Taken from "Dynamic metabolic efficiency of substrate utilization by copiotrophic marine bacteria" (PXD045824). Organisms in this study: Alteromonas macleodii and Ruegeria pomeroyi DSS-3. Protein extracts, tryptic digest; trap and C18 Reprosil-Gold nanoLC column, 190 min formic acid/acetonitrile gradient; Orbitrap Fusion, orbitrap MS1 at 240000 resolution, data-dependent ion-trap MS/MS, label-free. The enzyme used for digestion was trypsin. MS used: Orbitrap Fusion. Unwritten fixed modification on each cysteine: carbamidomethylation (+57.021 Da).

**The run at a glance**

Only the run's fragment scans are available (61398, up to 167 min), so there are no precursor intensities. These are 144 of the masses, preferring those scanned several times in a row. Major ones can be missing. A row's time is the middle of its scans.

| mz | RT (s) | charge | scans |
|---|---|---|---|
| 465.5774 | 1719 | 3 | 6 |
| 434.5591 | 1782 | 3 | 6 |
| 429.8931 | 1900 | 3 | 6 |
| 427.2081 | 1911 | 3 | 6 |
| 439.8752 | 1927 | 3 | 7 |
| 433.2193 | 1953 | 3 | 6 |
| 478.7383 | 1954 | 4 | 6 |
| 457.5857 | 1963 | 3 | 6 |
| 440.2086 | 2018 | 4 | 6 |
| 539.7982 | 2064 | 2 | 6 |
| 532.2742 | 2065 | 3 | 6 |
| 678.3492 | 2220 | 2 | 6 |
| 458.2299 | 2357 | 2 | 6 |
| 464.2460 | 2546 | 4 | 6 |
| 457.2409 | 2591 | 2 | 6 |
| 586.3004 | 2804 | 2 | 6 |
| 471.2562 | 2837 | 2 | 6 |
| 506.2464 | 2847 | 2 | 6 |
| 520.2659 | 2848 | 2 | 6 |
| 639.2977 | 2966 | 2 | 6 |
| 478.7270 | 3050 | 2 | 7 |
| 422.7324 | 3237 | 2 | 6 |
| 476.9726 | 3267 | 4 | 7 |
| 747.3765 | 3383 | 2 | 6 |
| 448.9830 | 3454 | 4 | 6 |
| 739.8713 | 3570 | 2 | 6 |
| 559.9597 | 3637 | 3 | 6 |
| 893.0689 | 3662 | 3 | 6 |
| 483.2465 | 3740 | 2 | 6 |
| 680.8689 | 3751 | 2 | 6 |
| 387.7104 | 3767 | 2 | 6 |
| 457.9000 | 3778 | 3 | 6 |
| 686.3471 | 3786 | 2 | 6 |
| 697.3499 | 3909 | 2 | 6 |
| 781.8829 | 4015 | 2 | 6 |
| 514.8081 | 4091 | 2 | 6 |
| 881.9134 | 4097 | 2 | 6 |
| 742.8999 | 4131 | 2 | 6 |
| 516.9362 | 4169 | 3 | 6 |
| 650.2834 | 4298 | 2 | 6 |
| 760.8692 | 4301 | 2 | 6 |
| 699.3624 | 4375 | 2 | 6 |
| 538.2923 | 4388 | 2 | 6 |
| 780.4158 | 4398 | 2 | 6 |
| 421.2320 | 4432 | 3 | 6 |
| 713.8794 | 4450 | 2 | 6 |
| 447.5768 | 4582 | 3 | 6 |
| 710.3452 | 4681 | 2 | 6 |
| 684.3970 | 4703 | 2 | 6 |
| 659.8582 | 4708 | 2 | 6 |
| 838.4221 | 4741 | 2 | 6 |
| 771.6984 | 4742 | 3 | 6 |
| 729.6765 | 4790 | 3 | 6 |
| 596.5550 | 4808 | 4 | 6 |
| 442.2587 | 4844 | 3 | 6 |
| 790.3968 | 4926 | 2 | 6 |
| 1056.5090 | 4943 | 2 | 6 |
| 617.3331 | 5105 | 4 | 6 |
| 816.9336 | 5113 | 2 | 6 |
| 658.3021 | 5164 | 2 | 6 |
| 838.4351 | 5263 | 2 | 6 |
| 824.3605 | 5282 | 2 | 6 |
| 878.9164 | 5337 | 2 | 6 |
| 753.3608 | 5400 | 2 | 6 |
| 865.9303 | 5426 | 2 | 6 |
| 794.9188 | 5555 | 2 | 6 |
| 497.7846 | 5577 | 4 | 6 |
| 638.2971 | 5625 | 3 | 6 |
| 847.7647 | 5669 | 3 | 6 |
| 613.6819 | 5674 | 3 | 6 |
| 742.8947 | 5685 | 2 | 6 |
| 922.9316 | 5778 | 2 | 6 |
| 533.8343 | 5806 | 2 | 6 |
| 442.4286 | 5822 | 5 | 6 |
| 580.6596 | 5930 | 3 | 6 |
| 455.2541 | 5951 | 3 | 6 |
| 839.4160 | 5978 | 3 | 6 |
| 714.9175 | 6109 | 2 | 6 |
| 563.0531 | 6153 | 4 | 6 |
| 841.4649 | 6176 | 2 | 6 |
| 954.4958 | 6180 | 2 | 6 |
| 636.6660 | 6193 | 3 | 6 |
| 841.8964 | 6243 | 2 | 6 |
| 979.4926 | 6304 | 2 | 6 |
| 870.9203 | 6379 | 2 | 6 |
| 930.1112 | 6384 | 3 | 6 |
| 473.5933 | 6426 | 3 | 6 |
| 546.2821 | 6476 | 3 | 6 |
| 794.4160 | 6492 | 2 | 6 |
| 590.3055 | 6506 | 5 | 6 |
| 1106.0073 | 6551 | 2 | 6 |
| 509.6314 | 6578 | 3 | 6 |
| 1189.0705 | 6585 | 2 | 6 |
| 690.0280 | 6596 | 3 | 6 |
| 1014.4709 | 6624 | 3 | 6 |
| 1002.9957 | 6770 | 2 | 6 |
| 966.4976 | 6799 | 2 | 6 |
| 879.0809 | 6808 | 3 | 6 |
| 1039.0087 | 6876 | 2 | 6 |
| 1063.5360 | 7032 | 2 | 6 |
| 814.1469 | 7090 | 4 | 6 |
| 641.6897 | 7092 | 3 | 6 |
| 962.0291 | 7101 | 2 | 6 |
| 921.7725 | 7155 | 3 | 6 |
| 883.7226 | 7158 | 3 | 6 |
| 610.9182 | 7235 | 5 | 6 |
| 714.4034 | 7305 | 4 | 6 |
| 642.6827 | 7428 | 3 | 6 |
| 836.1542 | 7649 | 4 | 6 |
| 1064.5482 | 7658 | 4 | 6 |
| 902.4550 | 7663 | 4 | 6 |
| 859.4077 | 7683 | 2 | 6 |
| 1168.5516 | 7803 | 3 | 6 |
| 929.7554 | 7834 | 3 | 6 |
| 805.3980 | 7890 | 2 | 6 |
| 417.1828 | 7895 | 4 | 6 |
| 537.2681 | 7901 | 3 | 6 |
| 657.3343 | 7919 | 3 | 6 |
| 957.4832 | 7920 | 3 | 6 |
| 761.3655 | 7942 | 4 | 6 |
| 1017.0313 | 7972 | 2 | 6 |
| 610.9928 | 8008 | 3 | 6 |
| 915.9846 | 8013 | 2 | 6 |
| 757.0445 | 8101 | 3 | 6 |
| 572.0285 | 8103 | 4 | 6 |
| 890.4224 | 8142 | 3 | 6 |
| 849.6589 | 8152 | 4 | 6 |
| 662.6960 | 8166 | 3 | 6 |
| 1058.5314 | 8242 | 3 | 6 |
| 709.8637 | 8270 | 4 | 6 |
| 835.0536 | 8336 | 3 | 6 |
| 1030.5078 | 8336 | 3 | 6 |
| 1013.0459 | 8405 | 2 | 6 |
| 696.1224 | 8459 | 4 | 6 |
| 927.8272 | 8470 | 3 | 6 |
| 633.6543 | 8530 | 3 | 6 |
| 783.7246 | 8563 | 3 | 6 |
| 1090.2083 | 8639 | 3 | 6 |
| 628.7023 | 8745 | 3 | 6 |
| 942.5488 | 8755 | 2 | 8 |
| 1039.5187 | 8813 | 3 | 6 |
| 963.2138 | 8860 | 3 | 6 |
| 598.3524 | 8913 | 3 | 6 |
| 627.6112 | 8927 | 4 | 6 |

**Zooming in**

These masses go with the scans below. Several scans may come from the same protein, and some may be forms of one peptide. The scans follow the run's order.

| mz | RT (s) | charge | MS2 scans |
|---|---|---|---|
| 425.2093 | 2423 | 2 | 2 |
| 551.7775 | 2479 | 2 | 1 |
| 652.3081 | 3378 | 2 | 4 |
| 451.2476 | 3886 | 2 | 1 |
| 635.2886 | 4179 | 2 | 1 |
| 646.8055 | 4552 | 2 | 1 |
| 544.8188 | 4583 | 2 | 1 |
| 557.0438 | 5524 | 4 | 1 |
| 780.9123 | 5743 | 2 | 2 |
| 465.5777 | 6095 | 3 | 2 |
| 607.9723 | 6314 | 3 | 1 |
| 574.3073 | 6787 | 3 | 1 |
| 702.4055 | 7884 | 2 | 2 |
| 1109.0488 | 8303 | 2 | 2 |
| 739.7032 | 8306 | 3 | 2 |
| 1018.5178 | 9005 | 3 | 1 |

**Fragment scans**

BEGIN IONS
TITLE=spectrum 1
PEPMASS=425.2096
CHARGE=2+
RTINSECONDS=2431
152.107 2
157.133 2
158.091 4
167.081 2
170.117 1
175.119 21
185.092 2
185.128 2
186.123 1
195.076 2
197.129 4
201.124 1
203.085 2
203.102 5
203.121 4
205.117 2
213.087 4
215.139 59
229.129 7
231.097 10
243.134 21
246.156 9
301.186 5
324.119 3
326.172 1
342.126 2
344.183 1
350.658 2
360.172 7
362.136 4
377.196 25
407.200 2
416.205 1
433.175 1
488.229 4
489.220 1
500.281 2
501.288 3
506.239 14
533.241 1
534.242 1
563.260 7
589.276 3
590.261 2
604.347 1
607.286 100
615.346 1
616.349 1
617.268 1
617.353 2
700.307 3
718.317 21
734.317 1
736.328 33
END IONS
Ranking:
* LETEMAR | firm
What each peak is: 175.119 -> y1 | 246.156 -> y2 | 377.196 -> y3 | 506.239 -> y4 | 607.286 -> y5 | 736.328 -> y6 | 243.134 -> b2 | 344.183 -> b3 | 158.091 -> y1-NH3 | 229.129 -> y2-NH3 | 360.172 -> y3-NH3 | 488.229 -> y4-H2O | 589.276 -> y5-H2O | 590.261 -> y5-NH3 | 718.317 -> y6-H2O | 326.172 -> b3-H2O | 215.139 -> a2 | 416.205 -> precursor-H2O²⁺ | 203.085 -> int(MA) | 203.102 -> int(ET-CO) | 213.087 -> int(ET-H2O) | 231.097 -> int(ET) | 362.136 -> int(TEM) | 433.175 -> int(TEMA)

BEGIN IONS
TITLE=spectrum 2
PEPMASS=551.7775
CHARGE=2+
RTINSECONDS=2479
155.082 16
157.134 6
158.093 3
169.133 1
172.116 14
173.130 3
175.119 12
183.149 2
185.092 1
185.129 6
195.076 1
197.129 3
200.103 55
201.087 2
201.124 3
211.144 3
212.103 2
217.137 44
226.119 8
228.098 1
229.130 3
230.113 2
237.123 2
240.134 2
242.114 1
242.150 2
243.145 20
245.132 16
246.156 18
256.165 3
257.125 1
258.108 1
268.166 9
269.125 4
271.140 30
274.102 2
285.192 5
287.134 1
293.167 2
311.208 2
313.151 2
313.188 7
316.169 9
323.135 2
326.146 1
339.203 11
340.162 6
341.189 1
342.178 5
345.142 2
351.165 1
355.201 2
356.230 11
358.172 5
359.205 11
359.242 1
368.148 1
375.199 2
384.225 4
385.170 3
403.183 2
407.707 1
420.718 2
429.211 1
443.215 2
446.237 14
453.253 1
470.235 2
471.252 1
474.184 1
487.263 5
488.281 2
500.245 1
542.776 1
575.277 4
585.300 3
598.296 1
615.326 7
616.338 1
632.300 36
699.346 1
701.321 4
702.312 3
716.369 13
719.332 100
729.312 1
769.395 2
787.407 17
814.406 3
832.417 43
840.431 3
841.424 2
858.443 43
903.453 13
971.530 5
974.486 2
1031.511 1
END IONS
Ranking:
* AGAALSGEAEAR | firm
What each peak is: 175.119 -> y1 | 246.156 -> y2 | 375.199 -> y3 | 446.237 -> y4 | 575.277 -> y5 | 632.300 -> y6 | 719.332 -> y7 | 832.417 -> y8 | 903.453 -> y9 | 974.486 -> y10 | 1031.511 -> y11 | 200.103 -> b3 | 271.140 -> b4 | 384.225 -> b5 | 471.252 -> b6 | 158.093 -> y1-NH3 | 229.130 -> y2-NH3 | 358.172 -> y3-NH3 | 429.211 -> y4-NH3 | 701.321 -> y7-H2O | 702.312 -> y7-NH3 | 351.165 -> y7-H2O²⁺ | 814.406 -> y8-H2O | 407.707 -> y8-H2O²⁺ | 243.145 -> a4 | 356.230 -> a5 | 542.776 -> precursor-H2O²⁺ | 157.134 -> int(AL-CO) | 173.130 -> int(LS-CO) | 185.129 -> int(AL) | 201.087 -> int(EA) | 201.124 -> int(LS) | 256.165 -> int(AAL) | 258.108 -> int(GEA) | 274.102 -> int(SGE) | 313.188 -> int(GAAL) | 345.142 -> int(SGEA)
Probably co-isolated: MLAATQQPSR, 2+, precursor 551.79. Ions: 245.132 -> b2 | 316.169 -> b3 | 359.205 -> y3 | 487.263 -> y4 | 716.369 -> y6 | 787.407 -> y7 | 841.424 -> b8 | 858.443 -> y8 | 971.530 -> y9

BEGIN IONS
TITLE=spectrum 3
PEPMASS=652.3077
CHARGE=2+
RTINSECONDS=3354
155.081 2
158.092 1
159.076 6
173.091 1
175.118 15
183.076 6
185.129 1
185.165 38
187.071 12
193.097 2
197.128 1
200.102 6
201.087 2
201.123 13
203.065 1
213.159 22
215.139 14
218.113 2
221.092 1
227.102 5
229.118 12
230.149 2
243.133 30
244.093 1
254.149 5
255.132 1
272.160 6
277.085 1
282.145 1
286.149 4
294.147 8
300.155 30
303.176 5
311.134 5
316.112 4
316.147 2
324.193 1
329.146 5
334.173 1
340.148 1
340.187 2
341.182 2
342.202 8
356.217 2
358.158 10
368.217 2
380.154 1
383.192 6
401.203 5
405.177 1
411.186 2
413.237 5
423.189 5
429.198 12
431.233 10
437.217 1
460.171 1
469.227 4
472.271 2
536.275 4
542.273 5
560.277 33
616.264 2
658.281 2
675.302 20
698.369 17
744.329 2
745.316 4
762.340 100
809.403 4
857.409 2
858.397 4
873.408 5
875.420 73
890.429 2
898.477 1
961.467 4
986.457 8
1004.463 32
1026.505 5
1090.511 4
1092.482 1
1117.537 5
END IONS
Ranking:
* ADLELSDEQQR | firm
What each peak is: 175.118 -> y1 | 303.176 -> y2 | 431.233 -> y3 | 560.277 -> y4 | 675.302 -> y5 | 762.340 -> y6 | 875.420 -> y7 | 1004.463 -> y8 | 1117.537 -> y9 | 187.071 -> b2 | 300.155 -> b3 | 429.198 -> b4 | 542.273 -> b5 | 744.329 -> b7 | 158.092 -> y1-NH3 | 286.149 -> y2-NH3 | 658.281 -> y5-NH3 | 329.146 -> y5-H2O²⁺ | 745.316 -> y6-NH3 | 857.409 -> y7-H2O | 858.397 -> y7-NH3 | 986.457 -> y8-H2O | 282.145 -> b3-H2O | 411.186 -> b4-H2O | 159.076 -> a2 | 272.160 -> a3 | 401.203 -> a4 | 201.123 -> int(LS) | 203.065 -> int(SD) | 215.139 -> int(LE-CO) | 229.118 -> int(DL) | 243.133 -> int(LE) | 316.147 -> int(LSD) | 340.148 -> int(DLE-H2O) | 356.217 -> int(LEL) | 358.158 -> int(DLE)
Probably co-isolated: LVEAQPEIEM(ox)K, 2+, precursor 651.83. Ions: 213.159 -> b2 | 294.147 -> y2 | 342.202 -> b3 | 413.237 -> b4 | 423.189 -> y3 | 536.275 -> y4 | 890.429 -> y7 | 961.467 -> y8 | 1090.511 -> y9

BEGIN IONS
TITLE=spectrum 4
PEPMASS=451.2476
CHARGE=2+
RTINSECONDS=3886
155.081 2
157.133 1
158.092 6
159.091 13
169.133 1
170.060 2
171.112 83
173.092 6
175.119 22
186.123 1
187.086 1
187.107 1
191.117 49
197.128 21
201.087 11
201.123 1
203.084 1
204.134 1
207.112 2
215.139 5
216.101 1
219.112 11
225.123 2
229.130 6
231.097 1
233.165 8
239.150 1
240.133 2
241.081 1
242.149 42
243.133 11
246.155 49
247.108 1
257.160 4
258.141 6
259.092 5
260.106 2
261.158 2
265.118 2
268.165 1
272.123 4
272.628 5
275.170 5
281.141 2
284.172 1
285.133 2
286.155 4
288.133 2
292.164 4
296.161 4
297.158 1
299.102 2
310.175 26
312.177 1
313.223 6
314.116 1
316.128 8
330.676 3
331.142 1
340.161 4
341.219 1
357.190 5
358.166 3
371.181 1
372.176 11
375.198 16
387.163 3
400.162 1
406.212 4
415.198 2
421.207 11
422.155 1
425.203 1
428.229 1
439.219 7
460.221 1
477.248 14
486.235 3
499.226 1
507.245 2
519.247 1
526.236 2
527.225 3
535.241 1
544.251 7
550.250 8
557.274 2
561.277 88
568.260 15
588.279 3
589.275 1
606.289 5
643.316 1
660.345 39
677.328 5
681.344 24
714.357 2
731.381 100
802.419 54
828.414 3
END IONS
Ranking:
* VAAVWEAR | firm
What each peak is: 175.119 -> y1 | 246.155 -> y2 | 375.198 -> y3 | 561.277 -> y4 | 281.141 -> y4²⁺ | 660.345 -> y5 | 330.676 -> y5²⁺ | 731.381 -> y6 | 802.419 -> y7 | 171.112 -> b2 | 242.149 -> b3 | 341.219 -> b4 | 158.092 -> y1-NH3 | 229.130 -> y2-NH3 | 357.190 -> y3-H2O | 544.251 -> y4-NH3 | 272.628 -> y4-NH3²⁺ | 643.316 -> y5-NH3 | 714.357 -> y6-NH3 | 313.223 -> a4 | 173.092 -> int(EA-CO) | 201.087 -> int(EA) | 286.155 -> int(VW) | 288.133 -> int(WE-CO) | 316.128 -> int(WE) | 387.163 -> int(WEA) | 415.198 -> int(VWE) | 428.229 -> int(AAVW) | 486.235 -> int(AVWE) | 159.091 -> imm. W

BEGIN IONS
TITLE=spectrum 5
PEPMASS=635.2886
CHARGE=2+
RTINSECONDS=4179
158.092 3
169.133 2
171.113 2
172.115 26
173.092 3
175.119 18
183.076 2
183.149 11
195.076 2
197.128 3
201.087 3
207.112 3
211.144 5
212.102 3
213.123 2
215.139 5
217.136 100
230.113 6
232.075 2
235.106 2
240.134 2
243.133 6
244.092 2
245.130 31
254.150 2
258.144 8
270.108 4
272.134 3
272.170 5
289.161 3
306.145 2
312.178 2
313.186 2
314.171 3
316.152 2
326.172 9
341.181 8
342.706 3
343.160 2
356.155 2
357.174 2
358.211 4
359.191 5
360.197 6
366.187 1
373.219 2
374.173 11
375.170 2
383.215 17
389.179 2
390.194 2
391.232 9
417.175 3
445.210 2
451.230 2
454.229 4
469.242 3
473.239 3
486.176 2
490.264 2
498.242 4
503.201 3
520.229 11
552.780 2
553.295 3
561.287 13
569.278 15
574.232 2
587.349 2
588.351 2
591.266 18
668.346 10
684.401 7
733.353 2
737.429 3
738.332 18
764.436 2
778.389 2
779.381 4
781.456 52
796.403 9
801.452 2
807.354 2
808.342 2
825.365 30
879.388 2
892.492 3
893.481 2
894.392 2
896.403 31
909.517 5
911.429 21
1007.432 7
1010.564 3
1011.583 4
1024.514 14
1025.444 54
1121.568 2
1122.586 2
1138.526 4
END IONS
Ranking:
* MIEASFACANR | firm
What each peak is: 175.119 -> y1 | 289.161 -> y2 | 360.197 -> y3 | 520.229 -> y4 | 591.266 -> y5 | 738.332 -> y6 | 825.365 -> y7 | 896.403 -> y8 | 1025.444 -> y9 | 1138.526 -> y10 | 245.130 -> b2 | 374.173 -> b3 | 445.210 -> b4 | 158.092 -> y1-NH3 | 272.134 -> y2-NH3 | 503.201 -> y4-NH3 | 807.354 -> y7-H2O | 808.342 -> y7-NH3 | 1007.432 -> y9-H2O | 217.136 -> a2 | 173.092 -> int(EA-CO) | 183.076 -> int(EA-H2O) | 201.087 -> int(EA) | 207.112 -> int(SF-CO) | 215.139 -> int(IE-CO) | 232.075 -> int(AC) | 235.106 -> int(SF) | 243.133 -> int(IE) | 306.145 -> int(ASF) | 314.171 -> int(IEA)
Probably co-isolated: FPLDQVADAHR, 2+, precursor 634.82. Ions: 312.178 -> y2 | 358.211 -> b3 | 383.215 -> y3 | 473.239 -> b4 | 498.242 -> y4 | 569.278 -> y5 | 668.346 -> y6 | 796.403 -> y7 | 911.429 -> y8 | 1024.514 -> y9 | 1121.568 -> y10

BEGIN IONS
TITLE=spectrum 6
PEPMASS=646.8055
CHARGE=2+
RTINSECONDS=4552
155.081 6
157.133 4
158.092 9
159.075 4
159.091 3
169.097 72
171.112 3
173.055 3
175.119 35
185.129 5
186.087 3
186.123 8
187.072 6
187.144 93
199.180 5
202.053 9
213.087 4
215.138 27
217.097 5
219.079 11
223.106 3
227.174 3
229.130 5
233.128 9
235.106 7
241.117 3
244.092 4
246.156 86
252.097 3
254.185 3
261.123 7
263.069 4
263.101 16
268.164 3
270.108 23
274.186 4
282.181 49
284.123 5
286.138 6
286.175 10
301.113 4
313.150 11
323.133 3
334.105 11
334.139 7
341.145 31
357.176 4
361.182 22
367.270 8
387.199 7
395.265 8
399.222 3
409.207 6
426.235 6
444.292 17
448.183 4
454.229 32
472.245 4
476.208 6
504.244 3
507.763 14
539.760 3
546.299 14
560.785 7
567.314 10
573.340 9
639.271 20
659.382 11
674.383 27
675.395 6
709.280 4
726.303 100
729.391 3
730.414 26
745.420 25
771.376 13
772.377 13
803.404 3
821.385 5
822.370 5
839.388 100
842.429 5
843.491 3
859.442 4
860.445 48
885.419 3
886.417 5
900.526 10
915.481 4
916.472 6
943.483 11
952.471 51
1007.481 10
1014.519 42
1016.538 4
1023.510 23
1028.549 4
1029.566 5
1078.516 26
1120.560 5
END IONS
Ranking:
* GDPALLSYDDAR | good
What each peak is: 175.119 -> y1 | 246.156 -> y2 | 361.182 -> y3 | 476.208 -> y4 | 639.271 -> y5 | 726.303 -> y6 | 839.388 -> y7 | 952.471 -> y8 | 1023.510 -> y9 | 1120.560 -> y10 | 560.785 -> y10²⁺ | 173.055 -> b2 | 270.108 -> b3 | 341.145 -> b4 | 454.229 -> b5 | 567.314 -> b6 | 158.092 -> y1-NH3 | 229.130 -> y2-NH3 | 709.280 -> y6-NH3 | 821.385 -> y7-H2O | 252.097 -> b3-H2O | 323.133 -> b4-H2O | 313.150 -> a4 | 426.235 -> a5 | 157.133 -> int(AL-CO) | 159.075 -> int(DA-CO) | 169.097 -> int(PA) | 185.129 -> int(AL) | 187.072 -> int(DA) | 199.180 -> int(LL-CO) | 213.087 -> int(DP) | 227.174 -> int(LL) | 282.181 -> int(PAL) | 284.123 -> int(DPA) | 395.265 -> int(PALL)

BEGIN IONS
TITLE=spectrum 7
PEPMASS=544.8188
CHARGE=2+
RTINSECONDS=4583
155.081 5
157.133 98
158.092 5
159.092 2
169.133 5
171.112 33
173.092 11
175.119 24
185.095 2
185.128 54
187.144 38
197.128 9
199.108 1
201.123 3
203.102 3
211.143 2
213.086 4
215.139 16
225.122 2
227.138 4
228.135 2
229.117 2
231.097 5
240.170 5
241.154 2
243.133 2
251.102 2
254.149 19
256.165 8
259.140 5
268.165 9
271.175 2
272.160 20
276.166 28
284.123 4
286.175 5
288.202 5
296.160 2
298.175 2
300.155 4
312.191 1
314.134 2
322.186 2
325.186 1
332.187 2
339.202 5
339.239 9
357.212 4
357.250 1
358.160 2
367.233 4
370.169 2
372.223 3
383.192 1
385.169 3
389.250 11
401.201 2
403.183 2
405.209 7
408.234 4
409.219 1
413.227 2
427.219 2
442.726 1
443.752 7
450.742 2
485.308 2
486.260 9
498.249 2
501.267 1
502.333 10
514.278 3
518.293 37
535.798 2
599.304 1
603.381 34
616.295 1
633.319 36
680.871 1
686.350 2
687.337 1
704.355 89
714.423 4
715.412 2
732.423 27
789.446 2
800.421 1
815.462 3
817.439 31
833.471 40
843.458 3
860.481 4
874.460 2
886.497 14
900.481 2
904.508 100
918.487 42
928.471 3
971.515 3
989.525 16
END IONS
Ranking:
* AIATETLTLR | firm
What each peak is: 175.119 -> y1 | 288.202 -> y2 | 389.250 -> y3 | 502.333 -> y4 | 603.381 -> y5 | 732.423 -> y6 | 833.471 -> y7 | 904.508 -> y8 | 185.128 -> b2 | 256.165 -> b3 | 357.212 -> b4 | 486.260 -> b5 | 158.092 -> y1-NH3 | 271.175 -> y2-NH3 | 372.223 -> y3-NH3 | 485.308 -> y4-NH3 | 815.462 -> y7-H2O | 408.234 -> y7-H2O²⁺ | 886.497 -> y8-H2O | 443.752 -> y8-H2O²⁺ | 339.202 -> b4-H2O | 157.133 -> a2 | 155.081 -> int(AT-H2O) | 173.092 -> int(AT) | 187.144 -> int(TL-CO) | 197.128 -> int(TL-H2O) | 203.102 -> int(TE-CO) | 213.086 -> int(TE-H2O) | 215.139 -> int(TL) | 231.097 -> int(TE) | 268.165 -> int(IAT-H2O) | 286.175 -> int(IAT) | 403.183 -> int(ATET)
Probably co-isolated: VATLADLETR, 2+, precursor 544.80. Ions: 171.112 -> b2 | 272.160 -> b3 | 276.166 -> y2 | 405.209 -> y3 | 518.293 -> y4 | 633.319 -> y5 | 704.355 -> y6 | 817.439 -> y7 | 918.487 -> y8 | 989.525 -> y9

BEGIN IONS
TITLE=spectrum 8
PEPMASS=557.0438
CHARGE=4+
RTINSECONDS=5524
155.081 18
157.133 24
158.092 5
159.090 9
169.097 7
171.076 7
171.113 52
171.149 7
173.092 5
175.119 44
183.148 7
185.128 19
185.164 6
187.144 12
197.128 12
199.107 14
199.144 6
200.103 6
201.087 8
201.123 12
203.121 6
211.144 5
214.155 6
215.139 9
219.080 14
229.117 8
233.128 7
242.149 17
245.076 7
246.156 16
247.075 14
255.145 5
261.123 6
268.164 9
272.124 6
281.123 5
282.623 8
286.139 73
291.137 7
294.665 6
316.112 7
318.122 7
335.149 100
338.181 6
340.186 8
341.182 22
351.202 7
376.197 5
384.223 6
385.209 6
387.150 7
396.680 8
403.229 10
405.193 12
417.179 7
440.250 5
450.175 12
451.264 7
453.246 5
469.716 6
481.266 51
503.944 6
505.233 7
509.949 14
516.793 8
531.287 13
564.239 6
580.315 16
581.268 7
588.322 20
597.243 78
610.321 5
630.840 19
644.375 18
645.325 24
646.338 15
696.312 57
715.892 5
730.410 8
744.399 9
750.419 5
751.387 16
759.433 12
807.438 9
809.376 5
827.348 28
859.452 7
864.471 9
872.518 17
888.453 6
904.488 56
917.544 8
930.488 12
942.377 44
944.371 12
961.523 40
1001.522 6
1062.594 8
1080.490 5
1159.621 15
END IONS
Ranking:
* KAEHDLDEAALKPYLQLDR | firm
What each peak is: 175.119 -> y1 | 403.229 -> y3 | 531.287 -> y4 | 644.375 -> y5 | 807.438 -> y6 | 904.488 -> y7 | 516.793 -> y8²⁺ | 581.268 -> b5 | 291.137 -> b5²⁺ | 809.376 -> b7 | 405.193 -> b7²⁺ | 469.716 -> b8²⁺ | 505.233 -> b9²⁺ | 1080.490 -> b10 | 158.092 -> y1-NH3 | 564.239 -> b5-NH3 | 282.623 -> b5-NH3²⁺ | 396.680 -> b7-NH3²⁺

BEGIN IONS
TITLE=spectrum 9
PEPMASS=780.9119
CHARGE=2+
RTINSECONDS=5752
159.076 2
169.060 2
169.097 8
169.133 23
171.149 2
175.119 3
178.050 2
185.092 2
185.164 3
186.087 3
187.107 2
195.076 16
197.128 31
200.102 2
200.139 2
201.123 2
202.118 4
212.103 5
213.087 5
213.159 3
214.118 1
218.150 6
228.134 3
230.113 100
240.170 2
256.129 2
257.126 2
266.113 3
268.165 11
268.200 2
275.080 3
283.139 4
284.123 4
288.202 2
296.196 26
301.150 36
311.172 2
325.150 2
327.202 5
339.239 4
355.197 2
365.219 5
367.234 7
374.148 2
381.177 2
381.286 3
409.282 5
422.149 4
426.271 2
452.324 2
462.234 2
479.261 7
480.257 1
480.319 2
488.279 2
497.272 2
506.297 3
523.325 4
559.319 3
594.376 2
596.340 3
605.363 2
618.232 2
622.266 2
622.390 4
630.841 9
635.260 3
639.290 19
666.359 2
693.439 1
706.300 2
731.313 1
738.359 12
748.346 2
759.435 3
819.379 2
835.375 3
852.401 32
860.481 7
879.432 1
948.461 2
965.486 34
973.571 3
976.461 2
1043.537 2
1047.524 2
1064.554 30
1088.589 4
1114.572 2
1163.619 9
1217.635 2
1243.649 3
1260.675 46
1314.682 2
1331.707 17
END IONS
Ranking:
* TQAPVVINVCNFAK | firm
What each peak is: 218.150 -> y2 | 365.219 -> y3 | 479.261 -> y4 | 639.290 -> y5 | 738.359 -> y6 | 852.401 -> y7 | 965.486 -> y8 | 1064.554 -> y9 | 1163.619 -> y10 | 1260.675 -> y11 | 630.841 -> y11²⁺ | 1331.707 -> y12 | 666.359 -> y12²⁺ | 230.113 -> b2 | 301.150 -> b3 | 497.272 -> b5 | 596.340 -> b6 | 200.139 -> y2-H2O | 201.123 -> y2-NH3 | 462.234 -> y4-NH3 | 622.266 -> y5-NH3 | 835.375 -> y7-NH3 | 948.461 -> y8-NH3 | 1047.524 -> y9-NH3 | 1243.649 -> y11-NH3 | 1314.682 -> y12-NH3 | 212.103 -> b2-H2O | 213.087 -> b2-NH3 | 283.139 -> b3-H2O | 284.123 -> b3-NH3 | 381.177 -> b4-NH3 | 202.118 -> a2 | 169.097 -> int(AP) | 169.133 -> int(PV-CO) | 185.164 -> int(VI-CO) | 197.128 -> int(PV) | 200.102 -> int(QA) | 213.159 -> int(VI) | 214.118 -> int(NV) | 228.134 -> int(IN) | 268.165 -> int(APV) | 275.080 -> int(CN) | 296.196 -> int(PVV) | 327.202 -> int(VIN) | 367.234 -> int(APVV) | 374.148 -> int(NVC) | 409.282 -> int(PVVI) | 422.149 -> int(CNF) | 426.271 -> int(VVIN) | 523.325 -> int(PVVIN) | 622.390 -> int(PVVINV)

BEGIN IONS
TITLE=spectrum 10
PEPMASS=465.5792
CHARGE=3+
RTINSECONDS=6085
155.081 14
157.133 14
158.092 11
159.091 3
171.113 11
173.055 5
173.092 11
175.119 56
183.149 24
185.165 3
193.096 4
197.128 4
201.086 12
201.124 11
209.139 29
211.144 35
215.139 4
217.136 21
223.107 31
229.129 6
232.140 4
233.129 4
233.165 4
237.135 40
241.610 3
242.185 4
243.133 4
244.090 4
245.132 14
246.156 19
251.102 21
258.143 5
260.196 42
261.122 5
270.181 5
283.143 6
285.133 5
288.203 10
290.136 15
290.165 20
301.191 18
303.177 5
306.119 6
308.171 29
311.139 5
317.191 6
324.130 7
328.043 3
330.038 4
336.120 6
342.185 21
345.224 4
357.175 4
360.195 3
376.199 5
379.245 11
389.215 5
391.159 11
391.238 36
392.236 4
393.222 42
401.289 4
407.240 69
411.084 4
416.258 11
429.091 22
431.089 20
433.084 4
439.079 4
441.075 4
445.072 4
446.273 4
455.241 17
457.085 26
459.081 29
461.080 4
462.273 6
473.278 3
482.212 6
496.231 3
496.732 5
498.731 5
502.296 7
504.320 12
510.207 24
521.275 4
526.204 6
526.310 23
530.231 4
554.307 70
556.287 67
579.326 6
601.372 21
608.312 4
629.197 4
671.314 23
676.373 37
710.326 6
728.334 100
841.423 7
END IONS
Ranking:
* HVAVFIGDYFAR | firm
What each peak is: 175.119 -> y1 | 246.156 -> y2 | 393.222 -> y3 | 556.287 -> y4 | 671.314 -> y5 | 728.334 -> y6 | 841.423 -> y7 | 237.135 -> b2 | 308.171 -> b3 | 407.240 -> b4 | 554.307 -> b5 | 158.092 -> y1-NH3 | 229.129 -> y2-NH3 | 376.199 -> y3-NH3 | 710.326 -> y6-H2O | 209.139 -> a2 | 379.245 -> a4 | 526.310 -> a5 | 171.113 -> int(VA) | 173.055 -> int(GD) | 270.181 -> int(VAV) | 283.143 -> int(YF-CO) | 311.139 -> int(YF) | 336.120 -> int(GDY)

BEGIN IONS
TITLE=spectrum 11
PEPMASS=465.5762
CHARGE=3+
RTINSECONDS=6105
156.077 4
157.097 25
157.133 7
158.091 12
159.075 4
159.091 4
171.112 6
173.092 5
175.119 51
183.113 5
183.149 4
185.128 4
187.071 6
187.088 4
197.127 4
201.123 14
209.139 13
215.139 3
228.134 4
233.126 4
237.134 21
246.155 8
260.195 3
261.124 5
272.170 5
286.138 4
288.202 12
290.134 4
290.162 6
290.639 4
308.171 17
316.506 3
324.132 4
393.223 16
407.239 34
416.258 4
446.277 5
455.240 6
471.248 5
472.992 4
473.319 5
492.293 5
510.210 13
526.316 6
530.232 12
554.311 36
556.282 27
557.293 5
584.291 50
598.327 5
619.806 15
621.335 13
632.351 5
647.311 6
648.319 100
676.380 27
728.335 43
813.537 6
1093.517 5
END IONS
The same precursor as scan 10 and at about the same time. Recurring here: scan 10's b3, b4, b5, y1, y2, y3, y4 and y6.
Ranking:
* HVAVFIGDYFAR | firm
What each peak is: 175.119 -> y1 | 246.155 -> y2 | 393.223 -> y3 | 556.282 -> y4 | 728.335 -> y6 | 237.134 -> b2 | 308.171 -> b3 | 407.239 -> b4 | 554.311 -> b5 | 158.091 -> y1-NH3 | 290.162 -> b3-H2O | 209.139 -> a2 | 526.316 -> a5 | 286.138 -> int(IGD)

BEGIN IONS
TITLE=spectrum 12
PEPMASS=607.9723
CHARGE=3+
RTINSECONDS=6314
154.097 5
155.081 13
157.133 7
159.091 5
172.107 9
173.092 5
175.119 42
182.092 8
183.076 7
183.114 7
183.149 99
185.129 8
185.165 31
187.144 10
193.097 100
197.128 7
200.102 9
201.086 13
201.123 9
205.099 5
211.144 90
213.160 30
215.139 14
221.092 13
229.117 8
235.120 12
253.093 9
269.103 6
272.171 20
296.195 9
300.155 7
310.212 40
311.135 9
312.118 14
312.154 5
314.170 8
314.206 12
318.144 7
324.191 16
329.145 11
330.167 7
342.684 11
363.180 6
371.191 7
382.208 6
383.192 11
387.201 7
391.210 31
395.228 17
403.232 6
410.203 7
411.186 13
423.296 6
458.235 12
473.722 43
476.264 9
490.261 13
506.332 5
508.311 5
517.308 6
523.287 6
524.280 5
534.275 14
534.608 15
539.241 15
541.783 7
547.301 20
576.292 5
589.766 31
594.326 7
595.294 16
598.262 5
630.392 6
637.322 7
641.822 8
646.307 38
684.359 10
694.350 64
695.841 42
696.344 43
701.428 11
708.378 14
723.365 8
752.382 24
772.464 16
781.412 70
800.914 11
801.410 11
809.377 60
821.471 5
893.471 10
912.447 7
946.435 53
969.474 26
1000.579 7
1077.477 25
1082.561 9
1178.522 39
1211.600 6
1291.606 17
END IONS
Ranking:
* (pyro)-QAEVLAELGM(ox)PHAIGMR | good
What each peak is: 175.119 -> y1 | 363.180 -> y3 | 182.092 -> y3²⁺ | 476.264 -> y4 | 547.301 -> y5 | 684.359 -> y6 | 342.684 -> y6²⁺ | 781.412 -> y7 | 391.210 -> y7²⁺ | 183.076 -> b2 | 312.118 -> b3 | 411.186 -> b4 | 1211.600 -> b12-CH4SO | 155.081 -> a2 | 383.192 -> a4
Probably co-isolated: GYPLVITMHDGFSVER, 3+, precursor 607.64. Ions: 221.092 -> b2 | 318.144 -> b3 | 403.232 -> y3 | 490.261 -> y4 | 694.350 -> y6 | 809.377 -> y7 | 946.435 -> y8 | 1077.477 -> y9 | 1178.522 -> y10 | 1291.606 -> y11

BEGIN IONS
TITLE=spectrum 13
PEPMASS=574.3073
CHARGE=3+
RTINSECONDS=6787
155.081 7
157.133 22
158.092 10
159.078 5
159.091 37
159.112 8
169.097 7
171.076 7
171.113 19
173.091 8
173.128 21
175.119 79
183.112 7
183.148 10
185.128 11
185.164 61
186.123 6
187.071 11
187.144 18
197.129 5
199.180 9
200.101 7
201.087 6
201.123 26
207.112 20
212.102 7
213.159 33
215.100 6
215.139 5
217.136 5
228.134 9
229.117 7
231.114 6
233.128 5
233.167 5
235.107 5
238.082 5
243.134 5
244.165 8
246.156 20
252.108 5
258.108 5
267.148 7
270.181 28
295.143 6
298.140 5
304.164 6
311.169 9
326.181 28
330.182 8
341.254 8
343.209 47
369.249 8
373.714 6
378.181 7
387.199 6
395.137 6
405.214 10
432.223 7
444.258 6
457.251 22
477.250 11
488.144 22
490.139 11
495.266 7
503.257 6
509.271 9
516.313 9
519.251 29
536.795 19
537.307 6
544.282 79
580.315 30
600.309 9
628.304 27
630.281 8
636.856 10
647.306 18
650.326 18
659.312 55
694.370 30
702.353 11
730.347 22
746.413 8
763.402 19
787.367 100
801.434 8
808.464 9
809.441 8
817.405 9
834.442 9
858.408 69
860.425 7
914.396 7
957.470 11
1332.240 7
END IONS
Ranking:
* VLGVFFTVAGADSNPAR | firm
What each peak is: 175.119 -> y1 | 246.156 -> y2 | 343.209 -> y3 | 457.251 -> y4 | 544.282 -> y5 | 659.312 -> y6 | 730.347 -> y7 | 787.367 -> y8 | 858.408 -> y9 | 957.470 -> y10 | 213.159 -> b2 | 270.181 -> b3 | 369.249 -> b4 | 516.313 -> b5 | 158.092 -> y1-NH3 | 326.181 -> y3-NH3 | 185.164 -> a2 | 341.254 -> a4 | 159.078 -> int(AD-CO) | 169.097 -> int(PA) | 171.113 -> int(LG) | 173.128 -> int(TV-CO) | 183.112 -> int(TV-H2O) | 187.071 -> int(AD) | 200.101 -> int(AGA) | 201.123 -> int(TV) | 212.102 -> int(NP) | 228.134 -> int(VAG) | 267.148 -> int(FF-CO) | 295.143 -> int(FF) | 304.164 -> int(GVF)

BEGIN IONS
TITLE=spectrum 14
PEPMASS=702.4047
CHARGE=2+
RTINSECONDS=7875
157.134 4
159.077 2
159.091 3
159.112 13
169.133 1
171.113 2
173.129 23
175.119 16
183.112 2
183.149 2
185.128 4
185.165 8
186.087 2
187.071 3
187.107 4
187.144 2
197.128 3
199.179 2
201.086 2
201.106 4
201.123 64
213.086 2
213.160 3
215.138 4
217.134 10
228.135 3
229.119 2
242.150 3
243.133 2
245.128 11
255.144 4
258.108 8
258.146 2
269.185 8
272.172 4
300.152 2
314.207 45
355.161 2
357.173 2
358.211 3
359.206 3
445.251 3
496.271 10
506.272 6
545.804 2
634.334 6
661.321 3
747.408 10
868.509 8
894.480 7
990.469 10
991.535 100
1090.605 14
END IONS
Ranking:
* SLIVPFLQFSPR | firm
What each peak is: 175.119 -> y1 | 272.172 -> y2 | 359.206 -> y3 | 506.272 -> y4 | 634.334 -> y5 | 747.408 -> y6 | 894.480 -> y7 | 991.535 -> y8 | 496.271 -> y8²⁺ | 1090.605 -> y9 | 545.804 -> y9²⁺ | 201.123 -> b2 | 314.207 -> b3 | 255.144 -> y2-NH3 | 183.112 -> b2-H2O | 173.129 -> a2 | 169.133 -> int(VP-CO) | 185.165 -> int(IV-CO) | 197.128 -> int(VP) | 213.160 -> int(IV) | 217.134 -> int(PF-CO) | 242.150 -> int(LQ) | 245.128 -> int(PF) | 358.211 -> int(PFL)

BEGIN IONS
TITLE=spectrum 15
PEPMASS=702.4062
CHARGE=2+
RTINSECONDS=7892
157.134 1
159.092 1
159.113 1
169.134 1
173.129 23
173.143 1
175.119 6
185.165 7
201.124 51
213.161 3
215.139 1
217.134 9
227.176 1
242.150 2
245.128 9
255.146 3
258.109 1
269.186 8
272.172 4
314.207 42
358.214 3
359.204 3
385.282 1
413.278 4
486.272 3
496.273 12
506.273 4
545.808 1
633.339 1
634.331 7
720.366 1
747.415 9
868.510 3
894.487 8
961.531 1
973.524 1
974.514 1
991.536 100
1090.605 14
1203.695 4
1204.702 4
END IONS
The same precursor as scan 14 and at about the same time. The peaks in common include that scan's y4, y5, y6, y7, y8, y8²⁺, y9 and y9²⁺.
Ranking:
* SLIVPFLQFSPR | firm
What each peak is: 175.119 -> y1 | 272.172 -> y2 | 359.204 -> y3 | 506.273 -> y4 | 634.331 -> y5 | 747.415 -> y6 | 894.487 -> y7 | 991.536 -> y8 | 496.273 -> y8²⁺ | 1090.605 -> y9 | 545.808 -> y9²⁺ | 1203.695 -> y10 | 201.124 -> b2 | 314.207 -> b3 | 413.278 -> b4 | 255.146 -> y2-NH3 | 973.524 -> y8-H2O | 974.514 -> y8-NH3 | 173.129 -> a2 | 385.282 -> a4 | 185.165 -> int(IV-CO) | 213.161 -> int(IV) | 217.134 -> int(PF-CO) | 227.176 -> int(LI) | 242.150 -> int(LQ) | 245.128 -> int(PF) | 358.214 -> int(PFL) | 486.272 -> int(PFLQ) | 633.339 -> int(PFLQF) | 1204.702 -> y10 M+1

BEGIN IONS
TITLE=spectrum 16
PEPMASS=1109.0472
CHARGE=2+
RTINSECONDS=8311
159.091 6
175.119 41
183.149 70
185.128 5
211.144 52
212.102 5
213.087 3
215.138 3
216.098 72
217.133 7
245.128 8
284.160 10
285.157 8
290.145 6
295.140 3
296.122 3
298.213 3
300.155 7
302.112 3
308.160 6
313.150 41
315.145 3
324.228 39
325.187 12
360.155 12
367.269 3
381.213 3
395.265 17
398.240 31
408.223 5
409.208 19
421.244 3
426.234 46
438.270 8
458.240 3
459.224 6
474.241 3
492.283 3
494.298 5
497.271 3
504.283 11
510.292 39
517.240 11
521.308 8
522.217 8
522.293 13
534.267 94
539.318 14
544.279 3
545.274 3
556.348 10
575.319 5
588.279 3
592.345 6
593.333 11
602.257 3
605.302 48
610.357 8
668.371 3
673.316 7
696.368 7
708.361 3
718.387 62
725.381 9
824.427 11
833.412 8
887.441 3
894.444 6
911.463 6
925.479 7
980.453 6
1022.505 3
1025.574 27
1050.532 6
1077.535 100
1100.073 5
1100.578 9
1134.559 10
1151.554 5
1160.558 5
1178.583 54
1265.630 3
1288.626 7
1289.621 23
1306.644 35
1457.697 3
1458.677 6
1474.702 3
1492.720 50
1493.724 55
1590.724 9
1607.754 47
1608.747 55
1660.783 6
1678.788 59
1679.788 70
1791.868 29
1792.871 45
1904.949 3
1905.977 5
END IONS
Ranking:
* TNPILADWQTPFDIAPFDR | firm
What each peak is: 175.119 -> y1 | 290.145 -> y2 | 534.267 -> y4 | 605.302 -> y5 | 718.387 -> y6 | 833.412 -> y7 | 1077.535 -> y9 | 1178.583 -> y10 | 1306.644 -> y11 | 1492.720 -> y12 | 1607.754 -> y13 | 1678.788 -> y14 | 1791.868 -> y15 | 1904.949 -> y16 | 216.098 -> b2 | 313.150 -> b3 | 426.234 -> b4 | 539.318 -> b5 | 610.357 -> b6 | 725.381 -> b7 | 911.463 -> b8 | 517.240 -> y4-NH3 | 588.279 -> y5-NH3 | 1288.626 -> y11-H2O | 1289.621 -> y11-NH3 | 1474.702 -> y12-H2O | 1590.724 -> y13-NH3 | 1660.783 -> y14-H2O | 295.140 -> b3-H2O | 296.122 -> b3-NH3 | 408.223 -> b4-H2O | 409.208 -> b4-NH3 | 521.308 -> b5-H2O | 522.293 -> b5-NH3 | 592.345 -> b6-H2O | 593.333 -> b6-NH3 | 708.361 -> b7-NH3 | 285.157 -> a3 | 398.240 -> a4 | 183.149 -> int(PI-CO) | 211.144 -> int(PI) | 212.102 -> int(NP) | 217.133 -> int(PF-CO) | 245.128 -> int(PF) | 300.155 -> int(LAD) | 302.112 -> int(DW) | 315.145 -> int(WQ) | 324.228 -> int(PIL) | 325.187 -> int(NPI) | 360.155 -> int(PFD) | 395.265 -> int(PILA) | 438.270 -> int(NPIL) | 510.292 -> int(PILAD) | 544.279 -> int(PFDIA) | 696.368 -> int(PILADW) | 159.091 -> imm. W | 1493.724 -> y12 M+1 | 1608.747 -> y13 M+1 | 1679.788 -> y14 M+1 | 1792.871 -> y15 M+1
Probably co-isolated: IALEGKPCASMADLLTGMTVLTYSEDPVAAAK, 3+, precursor 1108.55. Ions: 185.128 -> b2 | 298.213 -> b3 | 556.348 -> y6 | 887.441 -> y9 | 1151.554 -> y11

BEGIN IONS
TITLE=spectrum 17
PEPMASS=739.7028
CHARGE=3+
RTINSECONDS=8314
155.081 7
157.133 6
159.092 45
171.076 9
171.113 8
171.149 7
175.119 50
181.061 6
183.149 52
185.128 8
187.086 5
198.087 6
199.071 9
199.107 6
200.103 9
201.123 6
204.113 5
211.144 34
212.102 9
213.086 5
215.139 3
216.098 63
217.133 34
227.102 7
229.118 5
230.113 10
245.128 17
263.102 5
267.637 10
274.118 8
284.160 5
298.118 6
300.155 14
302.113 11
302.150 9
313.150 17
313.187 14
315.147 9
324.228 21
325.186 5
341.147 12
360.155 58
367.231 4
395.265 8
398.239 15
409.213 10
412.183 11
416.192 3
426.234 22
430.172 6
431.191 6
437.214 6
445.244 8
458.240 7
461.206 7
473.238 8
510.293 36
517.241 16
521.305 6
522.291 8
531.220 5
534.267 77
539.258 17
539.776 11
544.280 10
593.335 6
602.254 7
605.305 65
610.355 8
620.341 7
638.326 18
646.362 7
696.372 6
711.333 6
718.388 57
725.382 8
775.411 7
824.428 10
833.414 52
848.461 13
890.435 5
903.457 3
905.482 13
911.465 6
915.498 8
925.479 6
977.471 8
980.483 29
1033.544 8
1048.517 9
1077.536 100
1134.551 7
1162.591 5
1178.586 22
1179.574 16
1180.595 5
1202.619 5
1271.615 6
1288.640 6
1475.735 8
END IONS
Same neutral mass as scan 16, at another charge and at about the same time. Shared peaks include that scan's b8, y1, y4, y5, y6, y7, y9 and y10.
Ranking:
* TNPILADWQTPFDIAPFDR | firm
What each peak is: 175.119 -> y1 | 437.214 -> y3 | 534.267 -> y4 | 267.637 -> y4²⁺ | 605.305 -> y5 | 718.388 -> y6 | 833.414 -> y7 | 980.483 -> y8 | 1077.536 -> y9 | 1178.586 -> y10 | 216.098 -> b2 | 313.150 -> b3 | 426.234 -> b4 | 610.355 -> b6 | 725.382 -> b7 | 911.465 -> b8 | 517.241 -> y4-NH3 | 1288.640 -> y11-H2O | 198.087 -> b2-H2O | 199.071 -> b2-NH3 | 521.305 -> b5-H2O | 522.291 -> b5-NH3 | 593.335 -> b6-NH3 | 398.239 -> a4 | 157.133 -> int(LA-CO) | 171.113 -> int(TP-CO) | 183.149 -> int(PI-CO) | 185.128 -> int(LA) | 199.107 -> int(TP) | 201.123 -> int(DI-CO) | 211.144 -> int(PI) | 212.102 -> int(NP) | 217.133 -> int(PF-CO) | 229.118 -> int(DI) | 230.113 -> int(QT) | 245.128 -> int(PF) | 263.102 -> int(FD) | 274.118 -> int(DW-CO) | 300.155 -> int(LAD) | 302.113 -> int(DW) | 315.147 -> int(WQ) | 324.228 -> int(PIL) | 325.186 -> int(NPI) | 360.155 -> int(PFD) | 395.265 -> int(PILA) | 416.192 -> int(WQT) | 430.172 -> int(DWQ) | 431.191 -> int(APFD) | 461.206 -> int(TPFD) | 473.238 -> int(PFDI) | 510.293 -> int(PILAD) | 531.220 -> int(DWQT) | 544.280 -> int(PFDIA) | 696.372 -> int(PILADW) | 159.092 -> imm. W

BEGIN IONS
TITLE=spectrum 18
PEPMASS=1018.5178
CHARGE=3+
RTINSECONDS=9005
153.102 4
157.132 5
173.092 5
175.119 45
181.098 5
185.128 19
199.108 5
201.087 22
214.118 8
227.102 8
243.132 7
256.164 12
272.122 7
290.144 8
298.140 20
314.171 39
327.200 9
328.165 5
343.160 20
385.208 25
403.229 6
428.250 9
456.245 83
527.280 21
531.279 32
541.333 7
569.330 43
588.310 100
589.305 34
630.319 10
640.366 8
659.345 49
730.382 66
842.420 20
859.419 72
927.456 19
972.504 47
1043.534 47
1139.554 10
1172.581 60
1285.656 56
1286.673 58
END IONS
Ranking:
* AEIAAIADSPEAPTFANVIEALEAAGGALDR | firm
What each peak is: 175.119 -> y1 | 290.144 -> y2 | 403.229 -> y3 | 531.279 -> y5 | 588.310 -> y6 | 659.345 -> y7 | 730.382 -> y8 | 859.419 -> y9 | 972.504 -> y10 | 1043.534 -> y11 | 1172.581 -> y12 | 1285.656 -> y13 | 201.087 -> b2 | 314.171 -> b3 | 385.208 -> b4 | 456.245 -> b5 | 569.330 -> b6 | 640.366 -> b7 | 842.420 -> b9 | 1139.554 -> b12 | 173.092 -> a2 | 428.250 -> a5 | 541.333 -> a6 | 157.132 -> int(IA-CO) | 181.098 -> int(PT-H2O) | 185.128 -> int(IA) | 199.108 -> int(PT) | 214.118 -> int(NV) | 227.102 -> int(PE) | 243.132 -> int(EI) | 256.164 -> int(IAA) | 272.122 -> int(EAA) | 298.140 -> int(PEA) | 327.200 -> int(NVI) | 630.319 -> int(PTFANV)

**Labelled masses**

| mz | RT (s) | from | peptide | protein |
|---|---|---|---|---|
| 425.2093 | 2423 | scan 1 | LETEMAR | Peptidyl-dipeptidase, putative (Q5LWC8) |
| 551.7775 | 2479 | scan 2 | AGAALSGEAEAR | Peptidyl-dipeptidase, putative (Q5LWC8) |
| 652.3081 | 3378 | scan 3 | ADLELSDEQQR | Peptidyl-dipeptidase, putative (Q5LWC8) |
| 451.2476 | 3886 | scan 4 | VAAVWEAR | Peptidyl-dipeptidase, putative (Q5LWC8) |
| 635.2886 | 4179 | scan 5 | MIEASFACANR | Peptidyl-dipeptidase, putative (Q5LWC8) |
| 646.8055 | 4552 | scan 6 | GDPALLSYDDAR | Peptidyl-dipeptidase, putative (Q5LWC8) |
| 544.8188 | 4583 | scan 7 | AIATETLTLR | Peptidyl-dipeptidase, putative (Q5LWC8) |
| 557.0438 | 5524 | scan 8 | KAEHDLDEAALKPYLQLDR | Peptidyl-dipeptidase, putative (Q5LWC8) |
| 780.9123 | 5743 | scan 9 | TQAPVVINVCNFAK | Peptidyl-dipeptidase, putative (Q5LWC8) |
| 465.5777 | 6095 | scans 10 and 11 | HVAVFIGDYFAR | Peptidyl-dipeptidase, putative (Q5LWC8) |
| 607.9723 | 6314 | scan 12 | (pyro)-QAEVLAELGM(ox)PHAIGMR | Peptidyl-dipeptidase, putative (Q5LWC8) |
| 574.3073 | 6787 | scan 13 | VLGVFFTVAGADSNPAR | Peptidyl-dipeptidase, putative (Q5LWC8) |
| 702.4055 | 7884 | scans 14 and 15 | SLIVPFLQFSPR | Peptidyl-dipeptidase, putative (Q5LWC8) |
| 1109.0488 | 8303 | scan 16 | TNPILADWQTPFDIAPFDR | Peptidyl-dipeptidase, putative (Q5LWC8) |
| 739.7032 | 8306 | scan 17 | TNPILADWQTPFDIAPFDR | Peptidyl-dipeptidase, putative (Q5LWC8) |
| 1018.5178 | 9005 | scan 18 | AEIAAIADSPEAPTFANVIEALEAAGGALDR | Peptidyl-dipeptidase, putative (Q5LWC8) |

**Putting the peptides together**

- Scans 1, 2, 3, 4, 5, 6, 7, 8, 9, 10, 11, 12, 13, 14, 15, 16, 17 and 18: 15 peptides of Peptidyl-dipeptidase, putative (SPO0414, Q5LWC8). These scans cover residues 2-20, 39-86, 114-132, 144-155, 220-231, 256-265, 282-288, 342-371, 400-411, 432-457 and 565-581 of its 671 residues.